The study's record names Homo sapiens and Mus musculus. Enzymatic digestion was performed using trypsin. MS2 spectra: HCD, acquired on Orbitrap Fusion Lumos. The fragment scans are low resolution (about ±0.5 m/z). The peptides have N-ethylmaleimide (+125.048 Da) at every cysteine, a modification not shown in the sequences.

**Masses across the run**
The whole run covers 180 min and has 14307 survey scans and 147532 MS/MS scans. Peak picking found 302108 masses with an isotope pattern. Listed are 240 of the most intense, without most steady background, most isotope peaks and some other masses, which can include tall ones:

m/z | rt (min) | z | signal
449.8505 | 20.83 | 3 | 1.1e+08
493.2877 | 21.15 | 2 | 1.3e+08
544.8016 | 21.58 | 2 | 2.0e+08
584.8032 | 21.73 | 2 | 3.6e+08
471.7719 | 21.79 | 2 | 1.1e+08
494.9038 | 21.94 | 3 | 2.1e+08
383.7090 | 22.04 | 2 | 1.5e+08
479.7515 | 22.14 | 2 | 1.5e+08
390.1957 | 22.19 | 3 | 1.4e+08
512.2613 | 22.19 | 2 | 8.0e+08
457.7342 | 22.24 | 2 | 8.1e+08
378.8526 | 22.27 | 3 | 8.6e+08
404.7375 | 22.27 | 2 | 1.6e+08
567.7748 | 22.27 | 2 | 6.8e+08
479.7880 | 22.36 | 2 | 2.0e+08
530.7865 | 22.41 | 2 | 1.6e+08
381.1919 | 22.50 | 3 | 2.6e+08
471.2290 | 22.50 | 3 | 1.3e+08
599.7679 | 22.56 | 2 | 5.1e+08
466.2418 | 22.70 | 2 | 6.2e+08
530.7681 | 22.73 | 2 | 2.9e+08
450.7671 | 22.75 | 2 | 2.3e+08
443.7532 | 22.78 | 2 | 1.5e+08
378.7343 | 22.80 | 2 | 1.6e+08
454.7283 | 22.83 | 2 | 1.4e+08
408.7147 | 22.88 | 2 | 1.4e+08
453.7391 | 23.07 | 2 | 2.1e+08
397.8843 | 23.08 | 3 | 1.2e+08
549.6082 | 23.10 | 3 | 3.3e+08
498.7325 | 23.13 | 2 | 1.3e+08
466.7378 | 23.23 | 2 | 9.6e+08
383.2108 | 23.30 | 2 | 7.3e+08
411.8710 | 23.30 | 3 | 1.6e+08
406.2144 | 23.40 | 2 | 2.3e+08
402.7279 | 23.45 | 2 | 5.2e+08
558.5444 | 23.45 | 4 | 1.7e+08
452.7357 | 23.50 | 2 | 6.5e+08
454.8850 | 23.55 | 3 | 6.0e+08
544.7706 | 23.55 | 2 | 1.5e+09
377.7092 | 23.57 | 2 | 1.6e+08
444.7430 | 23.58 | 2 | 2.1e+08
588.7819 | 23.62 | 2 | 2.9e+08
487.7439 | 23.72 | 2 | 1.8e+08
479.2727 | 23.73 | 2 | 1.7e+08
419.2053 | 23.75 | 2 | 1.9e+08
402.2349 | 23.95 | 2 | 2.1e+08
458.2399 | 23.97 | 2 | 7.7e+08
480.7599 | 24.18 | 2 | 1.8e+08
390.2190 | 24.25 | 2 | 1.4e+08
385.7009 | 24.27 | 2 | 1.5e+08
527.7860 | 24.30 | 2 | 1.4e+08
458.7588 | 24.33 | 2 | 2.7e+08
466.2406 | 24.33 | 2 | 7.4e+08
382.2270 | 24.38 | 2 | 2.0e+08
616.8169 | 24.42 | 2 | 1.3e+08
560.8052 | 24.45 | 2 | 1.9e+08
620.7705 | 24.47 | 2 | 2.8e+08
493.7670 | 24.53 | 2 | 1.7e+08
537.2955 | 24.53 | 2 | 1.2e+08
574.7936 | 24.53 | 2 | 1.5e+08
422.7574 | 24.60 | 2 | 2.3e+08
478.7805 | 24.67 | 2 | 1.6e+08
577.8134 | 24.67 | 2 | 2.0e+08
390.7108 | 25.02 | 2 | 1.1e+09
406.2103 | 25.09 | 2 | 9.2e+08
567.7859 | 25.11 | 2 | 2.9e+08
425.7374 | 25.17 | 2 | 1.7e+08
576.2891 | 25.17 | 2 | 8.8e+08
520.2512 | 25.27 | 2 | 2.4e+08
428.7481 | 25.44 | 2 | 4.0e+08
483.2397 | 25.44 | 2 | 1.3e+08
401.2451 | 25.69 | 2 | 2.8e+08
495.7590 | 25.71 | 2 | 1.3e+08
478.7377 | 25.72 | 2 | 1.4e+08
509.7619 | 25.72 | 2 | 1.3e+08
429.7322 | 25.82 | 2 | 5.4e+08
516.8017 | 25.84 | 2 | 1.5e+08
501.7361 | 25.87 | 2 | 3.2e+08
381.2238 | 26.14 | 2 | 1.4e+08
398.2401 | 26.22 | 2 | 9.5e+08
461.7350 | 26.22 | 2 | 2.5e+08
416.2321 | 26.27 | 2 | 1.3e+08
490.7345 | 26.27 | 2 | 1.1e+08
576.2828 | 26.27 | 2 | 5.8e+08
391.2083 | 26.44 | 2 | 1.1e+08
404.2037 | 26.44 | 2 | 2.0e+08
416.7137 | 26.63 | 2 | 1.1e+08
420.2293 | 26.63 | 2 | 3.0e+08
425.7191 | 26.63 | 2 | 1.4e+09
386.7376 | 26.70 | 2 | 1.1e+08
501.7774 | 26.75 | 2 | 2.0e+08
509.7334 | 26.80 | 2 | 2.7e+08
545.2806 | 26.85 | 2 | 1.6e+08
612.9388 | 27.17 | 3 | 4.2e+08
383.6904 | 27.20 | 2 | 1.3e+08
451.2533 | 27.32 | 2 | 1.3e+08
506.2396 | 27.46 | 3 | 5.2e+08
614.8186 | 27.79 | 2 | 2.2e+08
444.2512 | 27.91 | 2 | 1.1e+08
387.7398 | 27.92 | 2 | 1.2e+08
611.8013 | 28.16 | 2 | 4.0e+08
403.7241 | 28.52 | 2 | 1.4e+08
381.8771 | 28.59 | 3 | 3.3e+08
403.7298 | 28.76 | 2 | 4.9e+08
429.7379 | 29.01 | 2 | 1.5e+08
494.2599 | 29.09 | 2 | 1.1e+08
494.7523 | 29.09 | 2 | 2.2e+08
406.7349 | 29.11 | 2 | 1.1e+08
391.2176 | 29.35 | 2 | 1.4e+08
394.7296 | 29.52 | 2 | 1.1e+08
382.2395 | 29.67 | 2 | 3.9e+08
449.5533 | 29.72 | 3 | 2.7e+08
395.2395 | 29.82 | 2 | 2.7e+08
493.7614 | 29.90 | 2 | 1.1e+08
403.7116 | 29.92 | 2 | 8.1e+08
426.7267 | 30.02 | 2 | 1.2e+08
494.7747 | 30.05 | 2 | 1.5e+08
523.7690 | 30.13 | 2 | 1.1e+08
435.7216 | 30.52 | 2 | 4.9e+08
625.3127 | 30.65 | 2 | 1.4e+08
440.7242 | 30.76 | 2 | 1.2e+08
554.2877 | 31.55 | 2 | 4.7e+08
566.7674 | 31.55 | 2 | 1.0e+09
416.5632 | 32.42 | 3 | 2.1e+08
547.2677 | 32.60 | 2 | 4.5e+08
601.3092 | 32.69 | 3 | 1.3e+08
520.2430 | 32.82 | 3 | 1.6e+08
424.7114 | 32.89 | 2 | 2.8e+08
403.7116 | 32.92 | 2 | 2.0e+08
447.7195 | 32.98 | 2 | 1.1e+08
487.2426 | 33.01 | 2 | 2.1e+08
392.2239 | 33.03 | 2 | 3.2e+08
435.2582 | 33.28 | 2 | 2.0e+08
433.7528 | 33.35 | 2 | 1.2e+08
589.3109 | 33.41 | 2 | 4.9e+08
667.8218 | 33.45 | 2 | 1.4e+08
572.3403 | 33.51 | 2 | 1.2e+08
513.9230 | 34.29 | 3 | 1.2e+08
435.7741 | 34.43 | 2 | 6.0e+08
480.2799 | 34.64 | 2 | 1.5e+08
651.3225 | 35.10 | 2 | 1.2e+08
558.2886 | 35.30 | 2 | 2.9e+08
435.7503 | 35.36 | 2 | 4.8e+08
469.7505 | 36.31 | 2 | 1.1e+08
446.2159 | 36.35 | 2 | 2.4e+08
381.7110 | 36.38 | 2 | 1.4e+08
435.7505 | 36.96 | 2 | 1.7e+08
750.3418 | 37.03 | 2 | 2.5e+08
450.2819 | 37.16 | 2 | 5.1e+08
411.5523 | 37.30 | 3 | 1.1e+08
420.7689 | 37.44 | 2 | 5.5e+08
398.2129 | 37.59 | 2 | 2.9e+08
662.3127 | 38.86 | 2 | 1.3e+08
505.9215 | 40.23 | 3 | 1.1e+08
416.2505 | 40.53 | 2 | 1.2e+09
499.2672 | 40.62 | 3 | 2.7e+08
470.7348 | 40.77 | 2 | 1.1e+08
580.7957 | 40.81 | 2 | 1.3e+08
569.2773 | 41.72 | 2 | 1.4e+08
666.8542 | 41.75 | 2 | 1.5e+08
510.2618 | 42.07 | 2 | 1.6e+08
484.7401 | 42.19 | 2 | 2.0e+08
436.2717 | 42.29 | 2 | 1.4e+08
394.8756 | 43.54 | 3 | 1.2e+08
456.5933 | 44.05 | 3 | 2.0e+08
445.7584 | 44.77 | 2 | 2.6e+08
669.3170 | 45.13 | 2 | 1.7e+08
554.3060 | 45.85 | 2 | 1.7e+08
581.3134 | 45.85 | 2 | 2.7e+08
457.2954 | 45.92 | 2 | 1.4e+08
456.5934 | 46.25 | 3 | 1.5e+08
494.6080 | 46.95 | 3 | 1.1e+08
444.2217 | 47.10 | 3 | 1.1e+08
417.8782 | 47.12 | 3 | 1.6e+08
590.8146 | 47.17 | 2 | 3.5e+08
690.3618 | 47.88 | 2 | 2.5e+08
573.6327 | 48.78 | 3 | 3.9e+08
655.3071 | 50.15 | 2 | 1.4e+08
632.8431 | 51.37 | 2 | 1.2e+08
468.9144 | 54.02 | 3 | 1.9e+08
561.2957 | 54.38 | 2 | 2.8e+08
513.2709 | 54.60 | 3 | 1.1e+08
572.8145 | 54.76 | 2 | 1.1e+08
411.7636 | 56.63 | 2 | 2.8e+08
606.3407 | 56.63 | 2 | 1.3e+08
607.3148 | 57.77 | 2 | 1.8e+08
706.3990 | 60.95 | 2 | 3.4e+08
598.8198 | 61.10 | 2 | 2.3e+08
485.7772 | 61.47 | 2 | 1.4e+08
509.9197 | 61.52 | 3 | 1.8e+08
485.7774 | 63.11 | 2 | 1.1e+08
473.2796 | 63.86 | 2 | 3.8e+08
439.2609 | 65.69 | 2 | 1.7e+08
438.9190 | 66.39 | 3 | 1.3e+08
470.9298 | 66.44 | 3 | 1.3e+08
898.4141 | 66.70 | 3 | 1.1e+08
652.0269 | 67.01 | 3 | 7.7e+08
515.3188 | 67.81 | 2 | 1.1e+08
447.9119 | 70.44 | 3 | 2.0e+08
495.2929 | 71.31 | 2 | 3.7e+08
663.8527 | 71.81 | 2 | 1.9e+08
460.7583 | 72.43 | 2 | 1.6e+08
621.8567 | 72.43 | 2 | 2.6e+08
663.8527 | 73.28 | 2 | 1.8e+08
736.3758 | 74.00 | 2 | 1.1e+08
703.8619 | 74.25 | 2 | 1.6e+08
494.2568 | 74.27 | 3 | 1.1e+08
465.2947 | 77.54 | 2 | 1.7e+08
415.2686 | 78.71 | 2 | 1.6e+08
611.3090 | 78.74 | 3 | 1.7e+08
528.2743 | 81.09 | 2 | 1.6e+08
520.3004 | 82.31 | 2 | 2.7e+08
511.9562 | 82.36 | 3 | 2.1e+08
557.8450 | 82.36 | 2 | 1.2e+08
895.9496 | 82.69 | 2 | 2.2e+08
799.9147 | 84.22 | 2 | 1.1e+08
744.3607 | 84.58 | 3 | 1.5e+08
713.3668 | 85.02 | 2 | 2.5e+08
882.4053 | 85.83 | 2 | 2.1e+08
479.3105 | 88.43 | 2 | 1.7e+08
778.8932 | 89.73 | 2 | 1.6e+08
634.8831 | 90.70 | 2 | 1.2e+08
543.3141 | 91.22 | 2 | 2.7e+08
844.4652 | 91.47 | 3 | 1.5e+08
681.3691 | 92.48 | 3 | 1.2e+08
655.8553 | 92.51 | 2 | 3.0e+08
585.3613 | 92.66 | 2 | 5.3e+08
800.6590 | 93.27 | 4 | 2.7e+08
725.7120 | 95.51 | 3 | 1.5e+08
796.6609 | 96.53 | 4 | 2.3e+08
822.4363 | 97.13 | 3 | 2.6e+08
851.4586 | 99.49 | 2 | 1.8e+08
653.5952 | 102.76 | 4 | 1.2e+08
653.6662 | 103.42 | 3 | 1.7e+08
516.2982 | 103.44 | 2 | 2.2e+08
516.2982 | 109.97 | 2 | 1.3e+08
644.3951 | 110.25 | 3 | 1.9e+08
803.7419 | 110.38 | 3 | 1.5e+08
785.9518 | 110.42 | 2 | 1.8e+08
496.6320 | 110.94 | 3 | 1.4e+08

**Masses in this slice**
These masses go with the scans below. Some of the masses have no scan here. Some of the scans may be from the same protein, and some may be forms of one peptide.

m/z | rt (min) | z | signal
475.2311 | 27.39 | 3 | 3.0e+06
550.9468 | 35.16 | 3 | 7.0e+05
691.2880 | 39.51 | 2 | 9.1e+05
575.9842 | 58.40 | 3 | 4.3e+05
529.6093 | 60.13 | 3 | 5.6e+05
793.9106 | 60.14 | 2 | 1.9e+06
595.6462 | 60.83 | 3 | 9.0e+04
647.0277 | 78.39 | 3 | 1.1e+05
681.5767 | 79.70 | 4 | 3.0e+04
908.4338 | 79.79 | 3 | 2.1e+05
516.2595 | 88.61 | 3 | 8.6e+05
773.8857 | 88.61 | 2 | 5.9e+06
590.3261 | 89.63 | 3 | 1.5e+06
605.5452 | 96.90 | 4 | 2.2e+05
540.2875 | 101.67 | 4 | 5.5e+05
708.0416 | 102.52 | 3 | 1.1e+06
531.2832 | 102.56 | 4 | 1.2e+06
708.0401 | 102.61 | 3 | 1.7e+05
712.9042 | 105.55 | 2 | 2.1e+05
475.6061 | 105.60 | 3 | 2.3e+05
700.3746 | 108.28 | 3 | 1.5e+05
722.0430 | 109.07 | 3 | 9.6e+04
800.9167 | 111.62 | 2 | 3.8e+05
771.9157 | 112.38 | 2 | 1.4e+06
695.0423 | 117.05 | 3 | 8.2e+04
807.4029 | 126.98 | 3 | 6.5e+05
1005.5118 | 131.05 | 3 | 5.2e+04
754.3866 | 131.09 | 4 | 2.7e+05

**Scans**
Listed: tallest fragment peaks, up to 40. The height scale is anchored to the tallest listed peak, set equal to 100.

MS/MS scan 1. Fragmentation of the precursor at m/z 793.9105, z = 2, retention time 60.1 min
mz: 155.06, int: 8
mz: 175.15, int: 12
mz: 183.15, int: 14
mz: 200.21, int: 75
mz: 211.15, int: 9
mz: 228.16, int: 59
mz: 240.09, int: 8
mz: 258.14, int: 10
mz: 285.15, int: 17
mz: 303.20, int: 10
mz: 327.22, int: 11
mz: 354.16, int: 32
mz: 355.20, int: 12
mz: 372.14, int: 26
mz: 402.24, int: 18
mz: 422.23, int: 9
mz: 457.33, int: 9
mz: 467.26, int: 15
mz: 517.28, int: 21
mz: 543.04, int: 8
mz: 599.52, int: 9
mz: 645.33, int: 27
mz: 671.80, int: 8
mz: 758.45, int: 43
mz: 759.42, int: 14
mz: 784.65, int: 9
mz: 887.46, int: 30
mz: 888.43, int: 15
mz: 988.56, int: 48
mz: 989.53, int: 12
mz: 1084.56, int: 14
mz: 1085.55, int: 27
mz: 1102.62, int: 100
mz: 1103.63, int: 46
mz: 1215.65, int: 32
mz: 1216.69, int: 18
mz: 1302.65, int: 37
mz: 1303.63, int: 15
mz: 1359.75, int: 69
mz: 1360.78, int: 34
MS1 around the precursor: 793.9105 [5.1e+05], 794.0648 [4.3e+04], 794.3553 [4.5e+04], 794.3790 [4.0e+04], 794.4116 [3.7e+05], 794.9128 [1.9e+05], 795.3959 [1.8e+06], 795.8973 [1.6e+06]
Best hit: NLGSINTELQDVQR
How sure: high
Protein: Vesicle-trafficking protein SEC22b (SEC22B, O75396, Homo sapiens)
What each peak is: {"y9": 1102.62, "a2": 200.21, "y12": 1359.75, "b2": 228.16, "y8": 988.56, "y9 isotope": 1103.63, "y6": 758.45, "y11": 1302.65, "y12 isotope": 1360.78, "y10": 1215.65, "b4-18": 354.16, "y7": 887.46, "y9-17": 1085.55, "y5": 645.33, "b4": 372.14, "y4": 517.28, "y3": 402.24, "y10 isotope": 1216.69, "b3": 285.15, "y11 isotope": 1303.63, "y7 isotope": 888.43, "b5-18": 467.26, "y6 isotope": 759.42, "y9-18": 1084.56, "y1": 175.15, "y8 isotope": 989.53, "y2": 303.20, "a5": 457.33, "b2-17": 211.15}

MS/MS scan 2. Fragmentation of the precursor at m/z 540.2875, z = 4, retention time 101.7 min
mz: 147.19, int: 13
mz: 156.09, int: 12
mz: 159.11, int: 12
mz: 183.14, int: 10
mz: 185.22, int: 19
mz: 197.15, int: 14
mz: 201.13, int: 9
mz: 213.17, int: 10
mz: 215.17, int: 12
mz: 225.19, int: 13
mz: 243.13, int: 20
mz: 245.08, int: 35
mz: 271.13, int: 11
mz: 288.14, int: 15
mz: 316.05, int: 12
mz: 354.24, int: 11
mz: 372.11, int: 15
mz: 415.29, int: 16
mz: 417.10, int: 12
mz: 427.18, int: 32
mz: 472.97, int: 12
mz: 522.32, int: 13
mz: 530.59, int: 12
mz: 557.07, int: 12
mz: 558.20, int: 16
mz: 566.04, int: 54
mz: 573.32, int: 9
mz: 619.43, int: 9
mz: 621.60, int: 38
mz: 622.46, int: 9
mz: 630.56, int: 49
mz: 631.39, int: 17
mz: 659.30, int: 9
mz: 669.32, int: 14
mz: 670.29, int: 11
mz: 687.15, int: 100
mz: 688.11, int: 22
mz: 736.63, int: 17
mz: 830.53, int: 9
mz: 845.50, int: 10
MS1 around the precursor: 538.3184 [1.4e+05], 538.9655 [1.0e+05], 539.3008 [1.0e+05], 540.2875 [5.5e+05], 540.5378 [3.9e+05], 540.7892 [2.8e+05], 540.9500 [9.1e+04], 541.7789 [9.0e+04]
Best hit: [+42.0106]-EVTWEVLEGEVEKEALKK
How sure: fairly high
Protein: Lupus La protein (SSB, P05455, Homo sapiens)
What each peak is: {"b5 or y12^2+": 687.15, "y10^2+": 566.04, "y11^2+": 630.56, "a2": 243.13, "y13^2+": 736.63, "b4": 558.20, "b3": 372.11, "b5-18": 669.32, "y1": 147.19, "W immonium": 159.11, "y8^2+": 472.97, "b2": 271.13, "y7": 845.50, "a5": 659.30}

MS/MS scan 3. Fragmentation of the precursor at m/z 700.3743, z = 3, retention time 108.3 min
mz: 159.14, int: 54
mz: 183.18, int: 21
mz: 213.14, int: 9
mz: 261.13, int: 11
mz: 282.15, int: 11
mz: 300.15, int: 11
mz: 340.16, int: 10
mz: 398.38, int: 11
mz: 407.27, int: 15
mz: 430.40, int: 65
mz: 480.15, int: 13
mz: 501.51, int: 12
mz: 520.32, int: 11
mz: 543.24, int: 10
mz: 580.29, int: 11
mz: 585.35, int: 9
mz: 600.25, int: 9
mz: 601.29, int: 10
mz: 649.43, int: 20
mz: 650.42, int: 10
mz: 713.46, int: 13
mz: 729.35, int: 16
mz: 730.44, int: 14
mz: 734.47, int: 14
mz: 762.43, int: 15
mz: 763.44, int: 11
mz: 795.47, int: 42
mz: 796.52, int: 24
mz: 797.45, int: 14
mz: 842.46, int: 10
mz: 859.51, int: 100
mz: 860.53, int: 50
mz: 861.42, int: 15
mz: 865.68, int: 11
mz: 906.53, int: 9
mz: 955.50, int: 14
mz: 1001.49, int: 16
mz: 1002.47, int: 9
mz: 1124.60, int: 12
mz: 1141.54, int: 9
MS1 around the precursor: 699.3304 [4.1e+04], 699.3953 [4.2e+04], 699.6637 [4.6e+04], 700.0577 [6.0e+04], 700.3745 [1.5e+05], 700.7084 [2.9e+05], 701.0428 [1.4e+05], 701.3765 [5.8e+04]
Best hit: [+42.0106]-EQIKLDEGWVPLEIM[+15.9949]IK
How sure: medium
Protein: Lupus La protein (SSB, P05455, Homo sapiens), if the peptide is right
What each peak is: {"y7": 859.51, "y7^2+": 430.40, "W immonium": 159.14, "y7 isotope": 860.53, "y5": 649.43, "y6": 762.43, "y3": 407.27, "b8": 955.50, "y8^2+": 480.15, "b9-17": 1124.60, "b2": 300.15, "b2-18": 282.15, "y4": 520.32, "y7-17": 842.46, "y10^2+": 601.29, "y5 isotope": 650.42, "b9": 1141.54}

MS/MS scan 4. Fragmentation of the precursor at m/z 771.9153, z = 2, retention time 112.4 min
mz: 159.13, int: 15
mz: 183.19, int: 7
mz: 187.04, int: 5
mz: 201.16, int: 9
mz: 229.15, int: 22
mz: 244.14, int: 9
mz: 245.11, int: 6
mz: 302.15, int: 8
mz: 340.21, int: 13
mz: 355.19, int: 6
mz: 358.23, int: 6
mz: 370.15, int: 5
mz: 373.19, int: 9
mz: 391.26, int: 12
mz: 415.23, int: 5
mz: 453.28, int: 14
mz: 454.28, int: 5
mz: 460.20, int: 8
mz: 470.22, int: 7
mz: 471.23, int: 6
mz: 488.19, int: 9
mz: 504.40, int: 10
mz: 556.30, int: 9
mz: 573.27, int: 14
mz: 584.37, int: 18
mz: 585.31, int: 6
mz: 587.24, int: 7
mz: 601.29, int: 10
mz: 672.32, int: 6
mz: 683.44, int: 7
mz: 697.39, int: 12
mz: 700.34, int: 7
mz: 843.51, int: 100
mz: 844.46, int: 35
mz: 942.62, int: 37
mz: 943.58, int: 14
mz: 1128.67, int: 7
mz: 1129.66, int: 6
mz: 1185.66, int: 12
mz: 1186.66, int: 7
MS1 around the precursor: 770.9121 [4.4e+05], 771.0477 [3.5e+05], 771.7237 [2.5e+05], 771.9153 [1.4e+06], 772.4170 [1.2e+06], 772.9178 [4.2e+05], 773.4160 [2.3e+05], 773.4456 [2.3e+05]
Best hit: LDEGWVPLEIMIK
How sure: high
Protein: Lupus La protein (SSB, P05455, Homo sapiens)
What each peak is: {"y7": 843.51, "y8": 942.62, "y7 isotope": 844.46, "b2": 229.15, "y10-18^2+": 584.37, "W immonium": 159.13, "y8 isotope": 943.58, "a5": 573.27, "b3-18": 340.21, "y10": 1185.66, "y3": 391.26, "b5": 601.29, "y4": 504.40, "a2": 201.16, "y3-18": 373.19, "y9": 1128.67, "b6": 700.34, "y10 isotope": 1186.66, "y9 isotope": 1129.66, "a6": 672.32, "b3": 358.23, "b4": 415.23}

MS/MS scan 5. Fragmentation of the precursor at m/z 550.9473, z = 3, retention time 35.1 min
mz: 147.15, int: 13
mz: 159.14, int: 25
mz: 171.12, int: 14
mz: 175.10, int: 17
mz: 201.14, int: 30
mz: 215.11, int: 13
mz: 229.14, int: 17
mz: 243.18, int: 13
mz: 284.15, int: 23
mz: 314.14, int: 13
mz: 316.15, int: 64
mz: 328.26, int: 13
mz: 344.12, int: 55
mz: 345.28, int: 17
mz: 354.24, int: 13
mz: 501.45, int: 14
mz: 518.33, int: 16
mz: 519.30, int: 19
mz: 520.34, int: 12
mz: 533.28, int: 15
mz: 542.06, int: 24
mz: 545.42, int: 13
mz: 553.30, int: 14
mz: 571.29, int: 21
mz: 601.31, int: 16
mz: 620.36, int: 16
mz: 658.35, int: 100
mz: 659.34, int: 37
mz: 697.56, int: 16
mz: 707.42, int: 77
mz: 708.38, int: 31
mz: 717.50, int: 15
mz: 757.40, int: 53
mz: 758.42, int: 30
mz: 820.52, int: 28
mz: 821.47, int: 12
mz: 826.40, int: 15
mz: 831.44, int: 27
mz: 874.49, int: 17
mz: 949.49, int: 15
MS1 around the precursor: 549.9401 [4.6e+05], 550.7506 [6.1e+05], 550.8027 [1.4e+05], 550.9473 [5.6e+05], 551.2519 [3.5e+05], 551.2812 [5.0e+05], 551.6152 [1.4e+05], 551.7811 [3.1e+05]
Best hit: [+42.0106]-SKAELMEISEDKTK
How sure: medium
Protein: Lupus La protein (SSB, P05455, Homo sapiens), if the peptide is right
What each peak is: {"y6": 707.42, "y6 isotope": 708.38, "y7": 820.52, "b7": 831.44, "b5": 571.29, "y5": 620.36, "y12^2+": 697.56, "y8": 949.49, "b5-18": 553.30, "y1": 147.15, "y6^2+": 354.24, "y7 isotope": 821.47}

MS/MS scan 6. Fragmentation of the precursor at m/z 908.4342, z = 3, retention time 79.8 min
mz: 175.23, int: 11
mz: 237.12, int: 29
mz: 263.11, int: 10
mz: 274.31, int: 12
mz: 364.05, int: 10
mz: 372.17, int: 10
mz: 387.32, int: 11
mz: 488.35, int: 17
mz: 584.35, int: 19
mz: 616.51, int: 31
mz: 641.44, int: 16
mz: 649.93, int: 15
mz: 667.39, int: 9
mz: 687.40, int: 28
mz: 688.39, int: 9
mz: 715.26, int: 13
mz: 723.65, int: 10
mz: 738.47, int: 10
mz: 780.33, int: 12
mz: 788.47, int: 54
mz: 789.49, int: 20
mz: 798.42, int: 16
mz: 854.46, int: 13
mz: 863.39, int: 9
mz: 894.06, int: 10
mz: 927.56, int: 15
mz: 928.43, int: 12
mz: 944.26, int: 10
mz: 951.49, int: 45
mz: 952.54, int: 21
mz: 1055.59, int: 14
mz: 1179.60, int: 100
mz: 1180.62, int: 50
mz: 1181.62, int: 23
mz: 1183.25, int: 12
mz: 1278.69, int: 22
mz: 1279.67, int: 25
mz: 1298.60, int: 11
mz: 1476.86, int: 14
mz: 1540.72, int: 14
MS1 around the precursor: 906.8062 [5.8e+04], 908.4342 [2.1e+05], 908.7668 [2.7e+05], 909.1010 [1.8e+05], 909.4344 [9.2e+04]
Best hit: VHTVM[+15.9949]TLEQQDM[+15.9949]VCYTAQTLVR
How sure: high
Protein: Interleukin enhancer-binding factor 2 (ILF2, Q12905, Homo sapiens)
What each peak is: {"y9": 1179.60, "y7": 788.47, "y9 isotope": 1180.62, "y8": 951.49, "y5": 616.51, "b2": 237.12, "y6": 687.40, "y10": 1278.69, "y8 isotope": 952.54, "y7 isotope": 789.49, "b5": 584.35, "y4": 488.35, "b7": 798.42, "b11^2+": 649.93, "b8": 927.56, "b9": 1055.59, "y12": 1540.72, "b7-18": 780.33, "y2": 274.31, "b11": 1298.60, "y1": 175.23, "y3": 387.32, "b12^2+": 723.65, "b6-18": 667.39, "y6 isotope": 688.39}

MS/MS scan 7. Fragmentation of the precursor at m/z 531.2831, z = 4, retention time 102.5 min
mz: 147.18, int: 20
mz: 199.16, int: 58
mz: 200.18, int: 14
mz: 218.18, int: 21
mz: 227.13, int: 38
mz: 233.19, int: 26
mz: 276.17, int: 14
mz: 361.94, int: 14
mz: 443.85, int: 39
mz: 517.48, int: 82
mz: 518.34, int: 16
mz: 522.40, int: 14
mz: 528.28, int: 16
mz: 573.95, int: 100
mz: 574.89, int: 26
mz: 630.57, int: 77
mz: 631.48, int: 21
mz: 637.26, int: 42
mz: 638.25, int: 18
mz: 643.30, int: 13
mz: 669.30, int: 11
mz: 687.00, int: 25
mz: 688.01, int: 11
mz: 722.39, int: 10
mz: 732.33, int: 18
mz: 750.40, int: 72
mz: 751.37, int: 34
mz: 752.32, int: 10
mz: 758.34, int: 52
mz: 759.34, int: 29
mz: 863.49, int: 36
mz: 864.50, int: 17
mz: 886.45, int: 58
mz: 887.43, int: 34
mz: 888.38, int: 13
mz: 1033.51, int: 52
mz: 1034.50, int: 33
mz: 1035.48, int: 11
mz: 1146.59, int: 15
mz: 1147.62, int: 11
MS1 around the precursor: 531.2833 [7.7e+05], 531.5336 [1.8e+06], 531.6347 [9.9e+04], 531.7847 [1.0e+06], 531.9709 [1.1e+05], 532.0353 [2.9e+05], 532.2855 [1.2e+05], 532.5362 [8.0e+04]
Best hit: YKETDLLILFKDDYFAK
How sure: high
Protein: Lupus La protein (SSB, P05455, Homo sapiens)
What each peak is: {"y9^2+": 573.95, "y8^2+": 517.48, "y10^2+": 630.57, "b6": 750.40, "y7": 886.45, "y8": 1033.51, "y6": 758.34, "b5": 637.26, "y7^2+": 443.85, "b7": 863.49, "b6 isotope": 751.37, "y7 isotope": 887.43, "y8 isotope": 1034.50, "y6 isotope": 759.34, "y11^2+": 687.00, "y2": 218.18, "y1": 147.18, "b6-18": 732.33, "b5 isotope": 638.25, "b7 isotope": 864.50, "y4": 528.28, "y9": 1146.59, "b4": 522.40, "y5": 643.30, "y9 isotope": 1147.62, "a6": 722.39}

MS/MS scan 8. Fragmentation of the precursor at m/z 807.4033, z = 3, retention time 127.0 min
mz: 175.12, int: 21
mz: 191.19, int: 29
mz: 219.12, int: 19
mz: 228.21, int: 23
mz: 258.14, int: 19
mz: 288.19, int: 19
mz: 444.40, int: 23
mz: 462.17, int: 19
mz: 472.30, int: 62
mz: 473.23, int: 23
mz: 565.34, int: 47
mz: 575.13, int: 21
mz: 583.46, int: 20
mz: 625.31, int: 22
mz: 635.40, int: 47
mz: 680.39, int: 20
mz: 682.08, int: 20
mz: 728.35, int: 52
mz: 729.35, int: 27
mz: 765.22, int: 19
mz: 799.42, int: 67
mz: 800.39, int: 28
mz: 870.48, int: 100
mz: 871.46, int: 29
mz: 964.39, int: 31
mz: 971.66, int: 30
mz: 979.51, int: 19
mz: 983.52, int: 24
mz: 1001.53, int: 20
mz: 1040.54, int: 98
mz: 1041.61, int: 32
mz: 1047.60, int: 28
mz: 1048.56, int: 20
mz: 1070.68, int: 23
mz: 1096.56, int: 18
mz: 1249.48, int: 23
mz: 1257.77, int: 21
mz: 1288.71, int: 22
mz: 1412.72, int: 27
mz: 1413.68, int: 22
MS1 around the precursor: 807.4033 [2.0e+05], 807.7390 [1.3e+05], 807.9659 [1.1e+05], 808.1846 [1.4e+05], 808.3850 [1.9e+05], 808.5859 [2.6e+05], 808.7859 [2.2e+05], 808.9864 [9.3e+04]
Best hit: none found

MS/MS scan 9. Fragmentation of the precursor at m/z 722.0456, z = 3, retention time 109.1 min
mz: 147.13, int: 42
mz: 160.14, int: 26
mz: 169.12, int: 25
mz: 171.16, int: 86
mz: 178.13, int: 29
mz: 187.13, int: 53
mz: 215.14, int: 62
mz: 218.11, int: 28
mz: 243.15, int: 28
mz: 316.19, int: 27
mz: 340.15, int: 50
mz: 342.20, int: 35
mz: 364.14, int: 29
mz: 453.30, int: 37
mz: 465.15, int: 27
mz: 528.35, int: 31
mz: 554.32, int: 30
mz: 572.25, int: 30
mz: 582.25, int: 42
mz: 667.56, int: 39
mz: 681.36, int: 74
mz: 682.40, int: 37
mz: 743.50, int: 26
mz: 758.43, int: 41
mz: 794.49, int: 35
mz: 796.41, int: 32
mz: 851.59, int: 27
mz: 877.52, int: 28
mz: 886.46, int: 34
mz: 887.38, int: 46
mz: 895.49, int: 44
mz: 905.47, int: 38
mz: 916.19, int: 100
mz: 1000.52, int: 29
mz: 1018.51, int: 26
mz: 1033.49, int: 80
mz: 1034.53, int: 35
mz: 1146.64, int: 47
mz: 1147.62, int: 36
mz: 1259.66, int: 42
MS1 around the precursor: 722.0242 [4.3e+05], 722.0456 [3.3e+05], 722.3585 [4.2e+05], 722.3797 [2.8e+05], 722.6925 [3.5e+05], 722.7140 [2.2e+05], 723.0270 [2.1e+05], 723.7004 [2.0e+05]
Compared with scan 7, this peptide measures about 42.01 Da heavier. Recurring here: that scan's y1, y2, y4, y6, y7, y8 and y9. Moved by the same mass: that scan's b7 to 905.47.
Best hit: [+42.0106]-YKETDLLILFKDDYFAK
How sure: fairly high
Protein: Lupus La protein (SSB, P05455, Homo sapiens)
What each peak is: {"y15^2+": 916.19, "y8": 1033.49, "b5^2+": 340.15, "y9": 1146.64, "y1": 147.13, "y10": 1259.66, "y6": 758.43, "b7": 905.47, "b7^2+": 453.30, "y9 isotope": 1147.62, "y8 isotope": 1034.53, "y7": 886.46, "y4": 528.35, "a1": 178.13, "b8-18 or b16-18^2+": 1000.52, "y2": 218.11, "a7": 877.52, "b2-18": 316.19, "y14^2+": 851.59, "y12^2+": 743.50, "b8": 1018.51}

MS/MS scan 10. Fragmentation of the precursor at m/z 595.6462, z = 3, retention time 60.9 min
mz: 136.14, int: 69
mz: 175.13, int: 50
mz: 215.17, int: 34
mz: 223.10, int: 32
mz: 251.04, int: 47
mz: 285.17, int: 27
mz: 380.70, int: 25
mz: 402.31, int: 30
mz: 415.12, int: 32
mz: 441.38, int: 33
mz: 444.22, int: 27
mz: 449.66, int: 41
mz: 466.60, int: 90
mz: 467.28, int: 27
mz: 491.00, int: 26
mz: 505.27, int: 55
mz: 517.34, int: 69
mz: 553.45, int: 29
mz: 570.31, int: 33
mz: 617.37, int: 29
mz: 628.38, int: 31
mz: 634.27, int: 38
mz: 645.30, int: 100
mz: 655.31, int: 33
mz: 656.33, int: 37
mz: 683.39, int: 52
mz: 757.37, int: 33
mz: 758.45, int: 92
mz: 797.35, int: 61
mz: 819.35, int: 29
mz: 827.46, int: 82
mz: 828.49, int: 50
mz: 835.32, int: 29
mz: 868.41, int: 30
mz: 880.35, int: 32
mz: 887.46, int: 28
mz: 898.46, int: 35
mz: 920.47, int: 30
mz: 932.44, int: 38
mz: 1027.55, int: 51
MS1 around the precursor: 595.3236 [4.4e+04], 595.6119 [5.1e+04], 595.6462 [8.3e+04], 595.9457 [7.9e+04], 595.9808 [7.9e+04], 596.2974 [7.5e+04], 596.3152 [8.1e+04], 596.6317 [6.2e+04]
Best hit: [+42.0106]-RNLGSINTELQDVQR
How sure: low
Protein: Vesicle-trafficking protein SEC22b (SEC22B, O75396, Homo sapiens), if the peptide is right
What each peak is: {"y5": 645.30, "y6": 758.45, "y4": 517.34, "b7": 797.35, "b6": 683.39, "b9": 1027.55, "y1": 175.13, "b8^2+": 449.66, "b8": 898.46, "b5": 570.31, "y3": 402.31, "y7": 887.46, "y7^2+": 444.22, "a2 or y2-18": 285.17}

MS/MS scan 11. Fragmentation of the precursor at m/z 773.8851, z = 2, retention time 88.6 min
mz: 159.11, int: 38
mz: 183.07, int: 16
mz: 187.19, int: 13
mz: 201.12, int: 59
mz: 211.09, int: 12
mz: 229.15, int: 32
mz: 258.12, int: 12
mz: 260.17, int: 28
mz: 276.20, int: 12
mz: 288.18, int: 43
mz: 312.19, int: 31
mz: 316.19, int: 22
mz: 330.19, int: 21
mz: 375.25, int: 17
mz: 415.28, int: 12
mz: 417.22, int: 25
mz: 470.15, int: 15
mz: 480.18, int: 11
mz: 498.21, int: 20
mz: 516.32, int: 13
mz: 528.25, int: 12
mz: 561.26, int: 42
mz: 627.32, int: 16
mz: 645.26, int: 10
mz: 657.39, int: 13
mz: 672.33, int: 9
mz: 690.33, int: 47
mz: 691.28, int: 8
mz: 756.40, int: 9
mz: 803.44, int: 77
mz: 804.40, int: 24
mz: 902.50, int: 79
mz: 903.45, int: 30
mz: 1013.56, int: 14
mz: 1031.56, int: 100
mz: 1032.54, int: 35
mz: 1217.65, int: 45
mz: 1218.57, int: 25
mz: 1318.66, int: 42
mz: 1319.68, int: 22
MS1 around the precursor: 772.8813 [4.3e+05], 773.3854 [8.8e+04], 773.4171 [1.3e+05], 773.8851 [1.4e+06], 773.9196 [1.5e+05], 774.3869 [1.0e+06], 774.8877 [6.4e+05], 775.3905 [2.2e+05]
Best hit: EVTWEVLEGEVEK
How sure: high
Protein: Lupus La protein (SSB, P05455, Homo sapiens)
What each peak is: {"y9": 1031.56, "y8": 902.50, "y7": 803.44, "a2": 201.12, "y6": 690.33, "y10": 1217.65, "y11": 1318.66, "y5": 561.26, "W immonium": 159.11, "y9 isotope": 1032.54, "b2": 229.15, "b3-18": 312.19, "y8 isotope": 903.45, "y10 isotope": 1218.57, "y7 isotope": 804.40, "y11 isotope": 1319.68, "b3": 330.19, "b4-18": 498.21, "y3": 375.25, "b5-18": 627.32, "y9-18": 1013.56, "b4 or y9^2+": 516.32, "y2-18": 258.12, "y2": 276.20, "b2-18": 211.09, "b5": 645.26, "y6-18": 672.33, "y6 isotope": 691.28}

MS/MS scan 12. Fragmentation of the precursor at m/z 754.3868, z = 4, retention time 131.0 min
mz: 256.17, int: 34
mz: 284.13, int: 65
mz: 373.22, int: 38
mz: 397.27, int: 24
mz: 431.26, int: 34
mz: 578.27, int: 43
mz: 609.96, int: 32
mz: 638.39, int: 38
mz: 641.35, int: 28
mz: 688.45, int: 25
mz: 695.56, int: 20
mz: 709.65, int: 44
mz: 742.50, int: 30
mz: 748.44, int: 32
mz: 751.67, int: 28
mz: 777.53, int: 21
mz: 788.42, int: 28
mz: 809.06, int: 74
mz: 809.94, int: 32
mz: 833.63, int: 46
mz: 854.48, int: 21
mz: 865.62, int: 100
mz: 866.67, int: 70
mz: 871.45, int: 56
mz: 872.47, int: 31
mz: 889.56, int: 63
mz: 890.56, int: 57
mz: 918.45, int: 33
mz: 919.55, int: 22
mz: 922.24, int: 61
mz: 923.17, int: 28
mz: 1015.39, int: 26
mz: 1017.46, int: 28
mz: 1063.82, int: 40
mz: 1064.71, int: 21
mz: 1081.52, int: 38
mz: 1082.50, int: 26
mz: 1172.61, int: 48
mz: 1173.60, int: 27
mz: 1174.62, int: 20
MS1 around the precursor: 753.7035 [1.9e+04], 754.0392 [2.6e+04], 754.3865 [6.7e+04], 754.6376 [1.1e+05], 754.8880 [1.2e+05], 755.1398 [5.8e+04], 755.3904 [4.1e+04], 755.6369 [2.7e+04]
Best hit: FPGFEPLTPWILDLLGHYAVM[+15.9949]NNPTR
How sure: high
Protein: Interleukin enhancer-binding factor 2 (ILF2, Q12905, Homo sapiens)
What each peak is: {"y15^2+": 865.62, "y14^2+": 809.06, "b3-18": 284.13, "b8": 889.56, "y16^2+": 922.24, "b8-18": 871.45, "b10": 1172.61, "y18^3+": 709.65, "b5": 578.27, "y18^2+": 1063.82, "y9": 1081.52, "y3": 373.22, "y11^2+": 638.39, "b4-18": 431.26, "y8": 918.45, "y6": 748.44, "y10^2+": 609.96, "b8-18 isotope": 872.47, "b7": 788.42, "y13^2+": 751.67, "b10 isotope": 1173.60, "y17^2+": 1015.39, "y9 isotope": 1082.50, "y8 isotope": 919.55}

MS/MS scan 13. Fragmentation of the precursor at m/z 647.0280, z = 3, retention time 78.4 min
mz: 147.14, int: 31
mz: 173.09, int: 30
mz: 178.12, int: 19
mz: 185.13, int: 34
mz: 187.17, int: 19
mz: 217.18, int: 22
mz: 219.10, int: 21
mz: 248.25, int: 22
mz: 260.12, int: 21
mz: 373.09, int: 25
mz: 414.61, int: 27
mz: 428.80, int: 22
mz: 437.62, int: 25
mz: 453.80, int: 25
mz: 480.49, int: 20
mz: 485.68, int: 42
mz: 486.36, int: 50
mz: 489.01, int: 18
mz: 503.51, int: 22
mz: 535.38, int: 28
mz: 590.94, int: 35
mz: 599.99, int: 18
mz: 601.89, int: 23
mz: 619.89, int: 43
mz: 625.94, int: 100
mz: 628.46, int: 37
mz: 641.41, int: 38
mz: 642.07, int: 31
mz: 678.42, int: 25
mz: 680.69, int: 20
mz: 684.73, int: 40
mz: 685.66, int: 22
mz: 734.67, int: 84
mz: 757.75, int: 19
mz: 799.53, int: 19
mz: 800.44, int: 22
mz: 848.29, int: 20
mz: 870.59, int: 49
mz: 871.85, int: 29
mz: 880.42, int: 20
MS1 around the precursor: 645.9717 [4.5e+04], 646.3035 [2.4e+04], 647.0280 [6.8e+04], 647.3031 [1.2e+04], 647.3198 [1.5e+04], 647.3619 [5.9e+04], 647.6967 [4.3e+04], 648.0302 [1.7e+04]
Best hit: [+42.0106]-KGTMTTGHNVADLVVILK
How sure: medium
Protein: Interleukin enhancer-binding factor 2 (ILF2, Q12905, Homo sapiens), if the peptide is right
What each peak is: {"b14^2+": 734.67, "y8": 870.59, "y9^2+ or b9^2+": 485.68, "y6 or b13^2+": 684.73, "parent-18^3+": 641.41, "b12^2+": 628.46, "y1": 147.14, "b10^2+": 535.38, "y3": 373.09, "y11-18^2+": 601.89, "b8^2+": 428.80, "y2": 260.12, "y7": 799.53, "y3^2+": 187.17}

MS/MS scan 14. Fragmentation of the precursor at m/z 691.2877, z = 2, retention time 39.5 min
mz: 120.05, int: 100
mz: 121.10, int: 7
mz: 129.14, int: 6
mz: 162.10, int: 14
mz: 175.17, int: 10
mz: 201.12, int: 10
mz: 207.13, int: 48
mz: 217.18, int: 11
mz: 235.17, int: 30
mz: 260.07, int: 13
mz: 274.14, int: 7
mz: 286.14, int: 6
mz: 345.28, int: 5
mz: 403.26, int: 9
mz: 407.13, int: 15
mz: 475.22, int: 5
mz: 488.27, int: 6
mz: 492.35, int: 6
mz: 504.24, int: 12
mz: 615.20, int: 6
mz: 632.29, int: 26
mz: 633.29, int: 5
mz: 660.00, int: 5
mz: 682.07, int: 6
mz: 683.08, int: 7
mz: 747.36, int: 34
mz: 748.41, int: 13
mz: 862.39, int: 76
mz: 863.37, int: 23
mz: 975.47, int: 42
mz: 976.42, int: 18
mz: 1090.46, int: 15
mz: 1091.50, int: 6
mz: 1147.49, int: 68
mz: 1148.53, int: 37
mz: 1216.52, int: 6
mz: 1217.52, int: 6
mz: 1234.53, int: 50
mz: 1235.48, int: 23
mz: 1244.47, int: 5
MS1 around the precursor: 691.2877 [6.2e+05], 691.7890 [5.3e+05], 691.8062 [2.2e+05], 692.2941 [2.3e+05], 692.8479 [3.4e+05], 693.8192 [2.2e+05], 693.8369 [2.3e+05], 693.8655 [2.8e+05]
Best hit: FSGDLDDQTCR
How sure: high
Protein: Lupus La protein (SSB, P05455, Homo sapiens)
What each peak is: {"y6": 862.39, "y9": 1147.49, "y10": 1234.53, "a2": 207.13, "y7": 975.47, "y9 isotope": 1148.53, "y5": 747.36, "b2": 235.17, "y4": 632.29, "y6 isotope": 863.37, "y10 isotope": 1235.48, "y7 isotope": 976.42, "y8": 1090.46, "b4": 407.13, "y5 isotope": 748.41, "y3": 504.24, "b2-18": 217.18, "y1": 175.17, "y2": 403.26, "b3-18": 274.14, "y10-18": 1216.52, "a5": 492.35, "y7^2+": 488.27, "y4-17": 615.20, "y8 isotope": 1091.50, "y4 isotope": 633.29}

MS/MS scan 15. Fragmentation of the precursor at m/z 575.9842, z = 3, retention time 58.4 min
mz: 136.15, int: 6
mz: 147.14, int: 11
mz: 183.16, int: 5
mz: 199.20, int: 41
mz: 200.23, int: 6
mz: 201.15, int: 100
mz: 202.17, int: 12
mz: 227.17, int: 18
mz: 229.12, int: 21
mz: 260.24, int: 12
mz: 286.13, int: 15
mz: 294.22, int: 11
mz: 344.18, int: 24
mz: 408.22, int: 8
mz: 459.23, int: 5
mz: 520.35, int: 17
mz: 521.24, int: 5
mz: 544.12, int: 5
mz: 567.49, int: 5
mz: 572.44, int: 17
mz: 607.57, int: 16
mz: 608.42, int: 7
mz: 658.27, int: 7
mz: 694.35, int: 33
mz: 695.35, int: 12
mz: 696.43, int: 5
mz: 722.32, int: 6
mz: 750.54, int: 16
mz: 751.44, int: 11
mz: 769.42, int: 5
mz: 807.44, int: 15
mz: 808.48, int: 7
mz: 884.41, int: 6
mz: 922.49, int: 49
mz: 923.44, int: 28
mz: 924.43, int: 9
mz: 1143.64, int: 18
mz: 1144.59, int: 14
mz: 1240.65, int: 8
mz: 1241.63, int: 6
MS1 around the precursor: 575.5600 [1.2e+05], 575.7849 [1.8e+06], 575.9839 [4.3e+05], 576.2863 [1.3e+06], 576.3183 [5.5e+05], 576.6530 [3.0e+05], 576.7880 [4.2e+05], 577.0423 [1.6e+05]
Best hit: no peptide assigned

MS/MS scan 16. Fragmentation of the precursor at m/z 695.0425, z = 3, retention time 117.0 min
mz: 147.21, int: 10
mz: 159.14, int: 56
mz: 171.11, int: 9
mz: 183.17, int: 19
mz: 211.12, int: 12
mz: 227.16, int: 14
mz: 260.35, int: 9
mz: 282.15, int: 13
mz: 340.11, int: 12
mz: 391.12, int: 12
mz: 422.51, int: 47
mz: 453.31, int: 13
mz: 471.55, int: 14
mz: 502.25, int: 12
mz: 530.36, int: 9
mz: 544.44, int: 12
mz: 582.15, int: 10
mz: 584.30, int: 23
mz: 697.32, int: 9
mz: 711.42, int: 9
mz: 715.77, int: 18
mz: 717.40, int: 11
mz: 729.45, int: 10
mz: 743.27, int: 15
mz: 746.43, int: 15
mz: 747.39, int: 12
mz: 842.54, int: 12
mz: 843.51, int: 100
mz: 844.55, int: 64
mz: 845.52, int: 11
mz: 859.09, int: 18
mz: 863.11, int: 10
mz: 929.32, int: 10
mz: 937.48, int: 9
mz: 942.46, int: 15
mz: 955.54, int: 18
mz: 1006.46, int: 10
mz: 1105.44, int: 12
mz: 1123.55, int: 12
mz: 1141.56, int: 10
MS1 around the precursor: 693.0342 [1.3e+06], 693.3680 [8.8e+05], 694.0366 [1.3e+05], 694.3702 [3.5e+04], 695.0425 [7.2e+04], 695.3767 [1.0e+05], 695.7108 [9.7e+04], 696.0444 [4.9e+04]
Relative to scan 4, the neutral mass is about 540.29 Da heavier. The peaks in common include that scan's y3, y7 and y8. Shifted by that mass: that scan's b4 to 955.54 (b8 here), b5 to 1141.56 (b9 here).
Best hit: [+42.0106]-EQIKLDEGWVPLEIMIK
How sure: medium
Protein: Lupus La protein (SSB, P05455, Homo sapiens), if the peptide is right
What each peak is: {"y7": 843.51, "y7 isotope": 844.55, "W immonium": 159.14, "y7^2+": 422.51, "b8": 955.54, "y12^2+": 715.77, "y8": 942.46, "y6": 746.43, "b2-18": 282.15, "b9-18": 1123.55, "y3": 391.12, "y1": 147.21, "b9": 1141.56, "y6-17": 729.45, "y2": 260.35, "b8-18": 937.48}

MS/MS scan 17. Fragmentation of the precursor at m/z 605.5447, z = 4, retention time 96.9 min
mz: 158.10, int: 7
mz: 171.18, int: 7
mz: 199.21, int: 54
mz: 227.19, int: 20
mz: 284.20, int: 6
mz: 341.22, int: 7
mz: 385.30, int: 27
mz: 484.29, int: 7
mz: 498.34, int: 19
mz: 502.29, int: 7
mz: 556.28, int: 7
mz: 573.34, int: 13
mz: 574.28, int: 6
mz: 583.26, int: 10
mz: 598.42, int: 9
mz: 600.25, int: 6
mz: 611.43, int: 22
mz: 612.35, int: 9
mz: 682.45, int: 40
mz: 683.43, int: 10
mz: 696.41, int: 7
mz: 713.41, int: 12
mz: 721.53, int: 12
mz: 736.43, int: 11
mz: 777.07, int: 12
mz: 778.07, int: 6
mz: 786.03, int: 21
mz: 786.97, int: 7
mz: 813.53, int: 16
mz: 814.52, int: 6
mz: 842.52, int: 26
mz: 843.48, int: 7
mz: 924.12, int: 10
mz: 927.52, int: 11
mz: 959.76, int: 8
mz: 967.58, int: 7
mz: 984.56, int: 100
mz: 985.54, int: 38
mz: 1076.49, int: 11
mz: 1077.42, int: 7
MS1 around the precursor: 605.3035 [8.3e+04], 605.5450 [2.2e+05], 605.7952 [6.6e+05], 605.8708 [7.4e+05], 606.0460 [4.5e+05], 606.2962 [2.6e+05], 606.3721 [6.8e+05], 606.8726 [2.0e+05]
Best hit: [+42.0106]-KLAFAYLEDLHSEFDEQHGK
How sure: fairly high
Protein: Vesicle-trafficking protein SEC22b (SEC22B, O75396, Homo sapiens)
What each peak is: {"y14^2+": 842.52, "y13^2+": 786.03, "b5": 573.34, "y6": 713.41, "y12^2+": 721.53, "y13-18^2+": 777.07, "y9": 1076.49, "b6": 736.43, "y15^2+": 924.12, "y5 or y10-18^2+": 598.42, "y16^2+": 959.76, "b4-18": 484.29, "y6-17": 696.41, "y3": 341.22, "y9 isotope": 1077.42, "b1": 171.18, "b4": 502.29, "b5 isotope": 574.28, "b2": 284.20}

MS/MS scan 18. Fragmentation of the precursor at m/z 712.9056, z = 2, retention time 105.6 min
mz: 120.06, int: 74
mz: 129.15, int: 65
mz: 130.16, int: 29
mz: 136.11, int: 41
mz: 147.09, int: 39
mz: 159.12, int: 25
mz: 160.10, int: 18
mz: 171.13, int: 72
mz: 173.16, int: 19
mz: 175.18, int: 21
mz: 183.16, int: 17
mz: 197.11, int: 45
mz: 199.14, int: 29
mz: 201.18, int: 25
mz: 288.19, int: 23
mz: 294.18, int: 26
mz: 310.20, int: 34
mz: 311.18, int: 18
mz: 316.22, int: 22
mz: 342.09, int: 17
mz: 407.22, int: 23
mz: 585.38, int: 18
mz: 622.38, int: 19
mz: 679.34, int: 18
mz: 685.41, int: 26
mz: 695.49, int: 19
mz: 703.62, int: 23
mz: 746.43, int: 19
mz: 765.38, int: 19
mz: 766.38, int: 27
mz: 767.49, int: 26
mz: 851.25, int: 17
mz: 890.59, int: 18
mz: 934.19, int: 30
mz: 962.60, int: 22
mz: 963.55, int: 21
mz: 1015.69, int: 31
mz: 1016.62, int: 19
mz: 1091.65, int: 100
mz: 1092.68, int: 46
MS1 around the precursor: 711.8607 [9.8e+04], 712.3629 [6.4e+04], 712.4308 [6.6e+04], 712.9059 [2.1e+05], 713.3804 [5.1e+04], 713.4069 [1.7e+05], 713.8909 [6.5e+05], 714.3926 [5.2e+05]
Against scan 9, this peptide measures about 739.32 Da lighter. Recurring here: scan 9's y1. Moved by the same mass: that scan's y8 to 294.18 (y2 here), y9 to 407.22 (y3 here).
Best hit: [+42.0106]-YKETDLLILFK
How sure: fairly high
Protein: Lupus La protein (SSB, P05455, Homo sapiens)
What each peak is: {"y9": 1091.65, "F immonium": 120.06, "y1-18": 129.15, "y9 isotope": 1092.68, "Y immonium": 136.11, "y1": 147.09, "y2": 294.18, "y3": 407.22, "b2-18": 316.22, "y8": 962.60, "y6": 746.43, "b5": 679.34}

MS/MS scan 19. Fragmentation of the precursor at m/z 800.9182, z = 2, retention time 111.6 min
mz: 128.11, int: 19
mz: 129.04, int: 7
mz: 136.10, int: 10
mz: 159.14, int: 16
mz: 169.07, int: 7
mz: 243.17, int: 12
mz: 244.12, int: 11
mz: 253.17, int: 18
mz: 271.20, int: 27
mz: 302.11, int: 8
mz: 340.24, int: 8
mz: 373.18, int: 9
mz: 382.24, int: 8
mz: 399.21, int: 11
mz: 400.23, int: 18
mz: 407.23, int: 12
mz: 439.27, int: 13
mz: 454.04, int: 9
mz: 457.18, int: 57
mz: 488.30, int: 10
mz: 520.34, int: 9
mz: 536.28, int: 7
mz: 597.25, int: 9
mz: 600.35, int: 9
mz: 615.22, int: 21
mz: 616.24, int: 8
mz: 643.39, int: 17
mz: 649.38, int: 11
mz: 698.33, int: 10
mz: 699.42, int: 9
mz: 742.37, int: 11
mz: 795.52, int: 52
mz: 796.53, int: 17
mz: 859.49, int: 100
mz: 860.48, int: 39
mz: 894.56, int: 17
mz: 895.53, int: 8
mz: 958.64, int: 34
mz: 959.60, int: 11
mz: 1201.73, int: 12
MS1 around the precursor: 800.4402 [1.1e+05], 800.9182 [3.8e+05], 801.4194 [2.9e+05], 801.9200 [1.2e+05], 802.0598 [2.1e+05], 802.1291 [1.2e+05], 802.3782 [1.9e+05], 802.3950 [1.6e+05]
Best hit: [+42.0106]-LDEGWVPLEIM[+15.9949]IK
How sure: fairly high
Protein: Lupus La protein (SSB, P05455, Homo sapiens)
What each peak is: {"y7": 859.49, "b4": 457.18, "y7 isotope": 860.48, "y8": 958.64, "b2": 271.20, "a5": 615.22, "a1": 128.11, "b2-18": 253.17, "b3": 400.23, "b5": 643.39, "W immonium": 159.14, "b4-18": 439.27, "y10": 1201.73, "y3": 407.23, "a2 or y2-17": 243.17, "y5": 649.38, "y8 isotope": 959.60, "b6": 742.37, "y4": 520.34, "b3-18": 382.24}

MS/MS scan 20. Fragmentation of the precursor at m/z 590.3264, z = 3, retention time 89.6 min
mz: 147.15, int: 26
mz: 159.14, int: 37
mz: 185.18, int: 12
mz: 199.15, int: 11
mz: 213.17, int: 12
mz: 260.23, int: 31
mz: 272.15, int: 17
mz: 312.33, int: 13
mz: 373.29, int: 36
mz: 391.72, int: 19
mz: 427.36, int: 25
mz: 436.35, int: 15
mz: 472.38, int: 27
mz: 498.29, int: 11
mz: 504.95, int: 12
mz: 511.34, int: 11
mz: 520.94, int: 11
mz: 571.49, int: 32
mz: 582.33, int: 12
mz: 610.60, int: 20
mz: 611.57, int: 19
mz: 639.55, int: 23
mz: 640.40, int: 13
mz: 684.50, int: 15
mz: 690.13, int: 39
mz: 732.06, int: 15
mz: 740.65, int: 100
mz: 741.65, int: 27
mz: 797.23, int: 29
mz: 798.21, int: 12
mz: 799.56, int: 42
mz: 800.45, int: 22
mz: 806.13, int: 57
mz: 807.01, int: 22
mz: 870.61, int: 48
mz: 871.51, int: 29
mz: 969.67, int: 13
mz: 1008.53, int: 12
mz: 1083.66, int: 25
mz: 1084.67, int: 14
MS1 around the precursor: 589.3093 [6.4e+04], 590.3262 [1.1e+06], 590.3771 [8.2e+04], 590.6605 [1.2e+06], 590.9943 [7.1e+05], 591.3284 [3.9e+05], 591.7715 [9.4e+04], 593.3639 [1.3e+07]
Best hit: GTMTTGHNVADLVVILK
How sure: high
Protein: Interleukin enhancer-binding factor 2 (ILF2, Q12905, Homo sapiens)
What each peak is: {"y14^2+": 740.65, "y15^2+": 806.13, "y8": 870.61, "y7": 799.56, "y13^2+": 690.13, "b2": 159.14, "y3": 373.29, "y5": 571.49, "y2": 260.23, "y8 isotope": 871.51, "y4": 472.38, "y1": 147.15, "y10": 1083.66, "y12^2+": 639.55, "b8-18^2+": 391.72, "b3-18": 272.15, "y6": 684.50, "y10 isotope": 1084.67, "y9": 969.67}

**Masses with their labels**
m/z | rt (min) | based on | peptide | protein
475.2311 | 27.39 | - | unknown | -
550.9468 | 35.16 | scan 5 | [+42.0106]-SKAELMEISEDKTK (uncertain) | SSB, if the peptide is right
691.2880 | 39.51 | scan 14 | FSGDLDDQTCR | SSB
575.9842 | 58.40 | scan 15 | unknown | -
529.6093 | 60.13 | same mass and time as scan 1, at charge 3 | NLGSINTELQDVQR | SEC22B
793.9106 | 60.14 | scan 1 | NLGSINTELQDVQR | SEC22B
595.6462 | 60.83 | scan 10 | [+42.0106]-RNLGSINTELQDVQR (only a guess) | SEC22B, if the peptide is right
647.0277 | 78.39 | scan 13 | [+42.0106]-KGTMTTGHNVADLVVILK (uncertain) | ILF2, if the peptide is right
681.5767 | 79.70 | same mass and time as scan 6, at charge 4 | VHTVM[+15.9949]TLEQQDM[+15.9949]VCYTAQTLVR | ILF2
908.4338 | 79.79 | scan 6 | VHTVM[+15.9949]TLEQQDM[+15.9949]VCYTAQTLVR | ILF2
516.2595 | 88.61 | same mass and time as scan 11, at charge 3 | EVTWEVLEGEVEK | SSB
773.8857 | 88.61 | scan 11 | EVTWEVLEGEVEK | SSB
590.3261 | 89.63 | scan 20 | GTMTTGHNVADLVVILK | ILF2
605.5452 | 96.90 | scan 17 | [+42.0106]-KLAFAYLEDLHSEFDEQHGK | SEC22B
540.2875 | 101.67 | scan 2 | [+42.0106]-EVTWEVLEGEVEKEALKK | SSB
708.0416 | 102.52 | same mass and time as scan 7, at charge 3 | YKETDLLILFKDDYFAK | SSB
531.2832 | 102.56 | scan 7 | YKETDLLILFKDDYFAK | SSB
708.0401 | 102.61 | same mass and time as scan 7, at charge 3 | YKETDLLILFKDDYFAK | SSB
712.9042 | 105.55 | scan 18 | [+42.0106]-YKETDLLILFK | SSB
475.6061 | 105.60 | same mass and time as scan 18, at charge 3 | [+42.0106]-YKETDLLILFK | SSB
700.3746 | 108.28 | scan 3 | [+42.0106]-EQIKLDEGWVPLEIM[+15.9949]IK (uncertain) | SSB, if the peptide is right
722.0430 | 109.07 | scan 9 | [+42.0106]-YKETDLLILFKDDYFAK | SSB
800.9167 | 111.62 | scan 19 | [+42.0106]-LDEGWVPLEIM[+15.9949]IK | SSB
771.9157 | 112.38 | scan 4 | LDEGWVPLEIMIK | SSB
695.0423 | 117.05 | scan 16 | [+42.0106]-EQIKLDEGWVPLEIMIK (uncertain) | SSB, if the peptide is right
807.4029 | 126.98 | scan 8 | unknown | -
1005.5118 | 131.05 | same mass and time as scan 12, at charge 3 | FPGFEPLTPWILDLLGHYAVM[+15.9949]NNPTR | ILF2
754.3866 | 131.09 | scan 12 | FPGFEPLTPWILDLLGHYAVM[+15.9949]NNPTR | ILF2

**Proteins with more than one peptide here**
- Scans 1 and 17: 2 peptides of Vesicle-trafficking protein SEC22b (SEC22B, O75396, Homo sapiens). These scans cover residues 82-101 and 134-147 of its 215 residues. Scan 10 may belong here too.
- Scans 2, 4, 7, 9, 11, 14, 18 and 19: 6 peptides of Lupus La protein (SSB, P05455, Homo sapiens). These scans cover residues 42-54, 175-191, 236-246 and 300-317 of its 408 residues. Scans 3, 5 and 16 may belong here too.
- Scans 6, 12 and 20: 3 peptides of Interleukin enhancer-binding factor 2 (ILF2, Q12905, Homo sapiens). These scans cover residues 111-127, 234-259 and 298-319 of its 390 residues. Scan 13 may belong here too.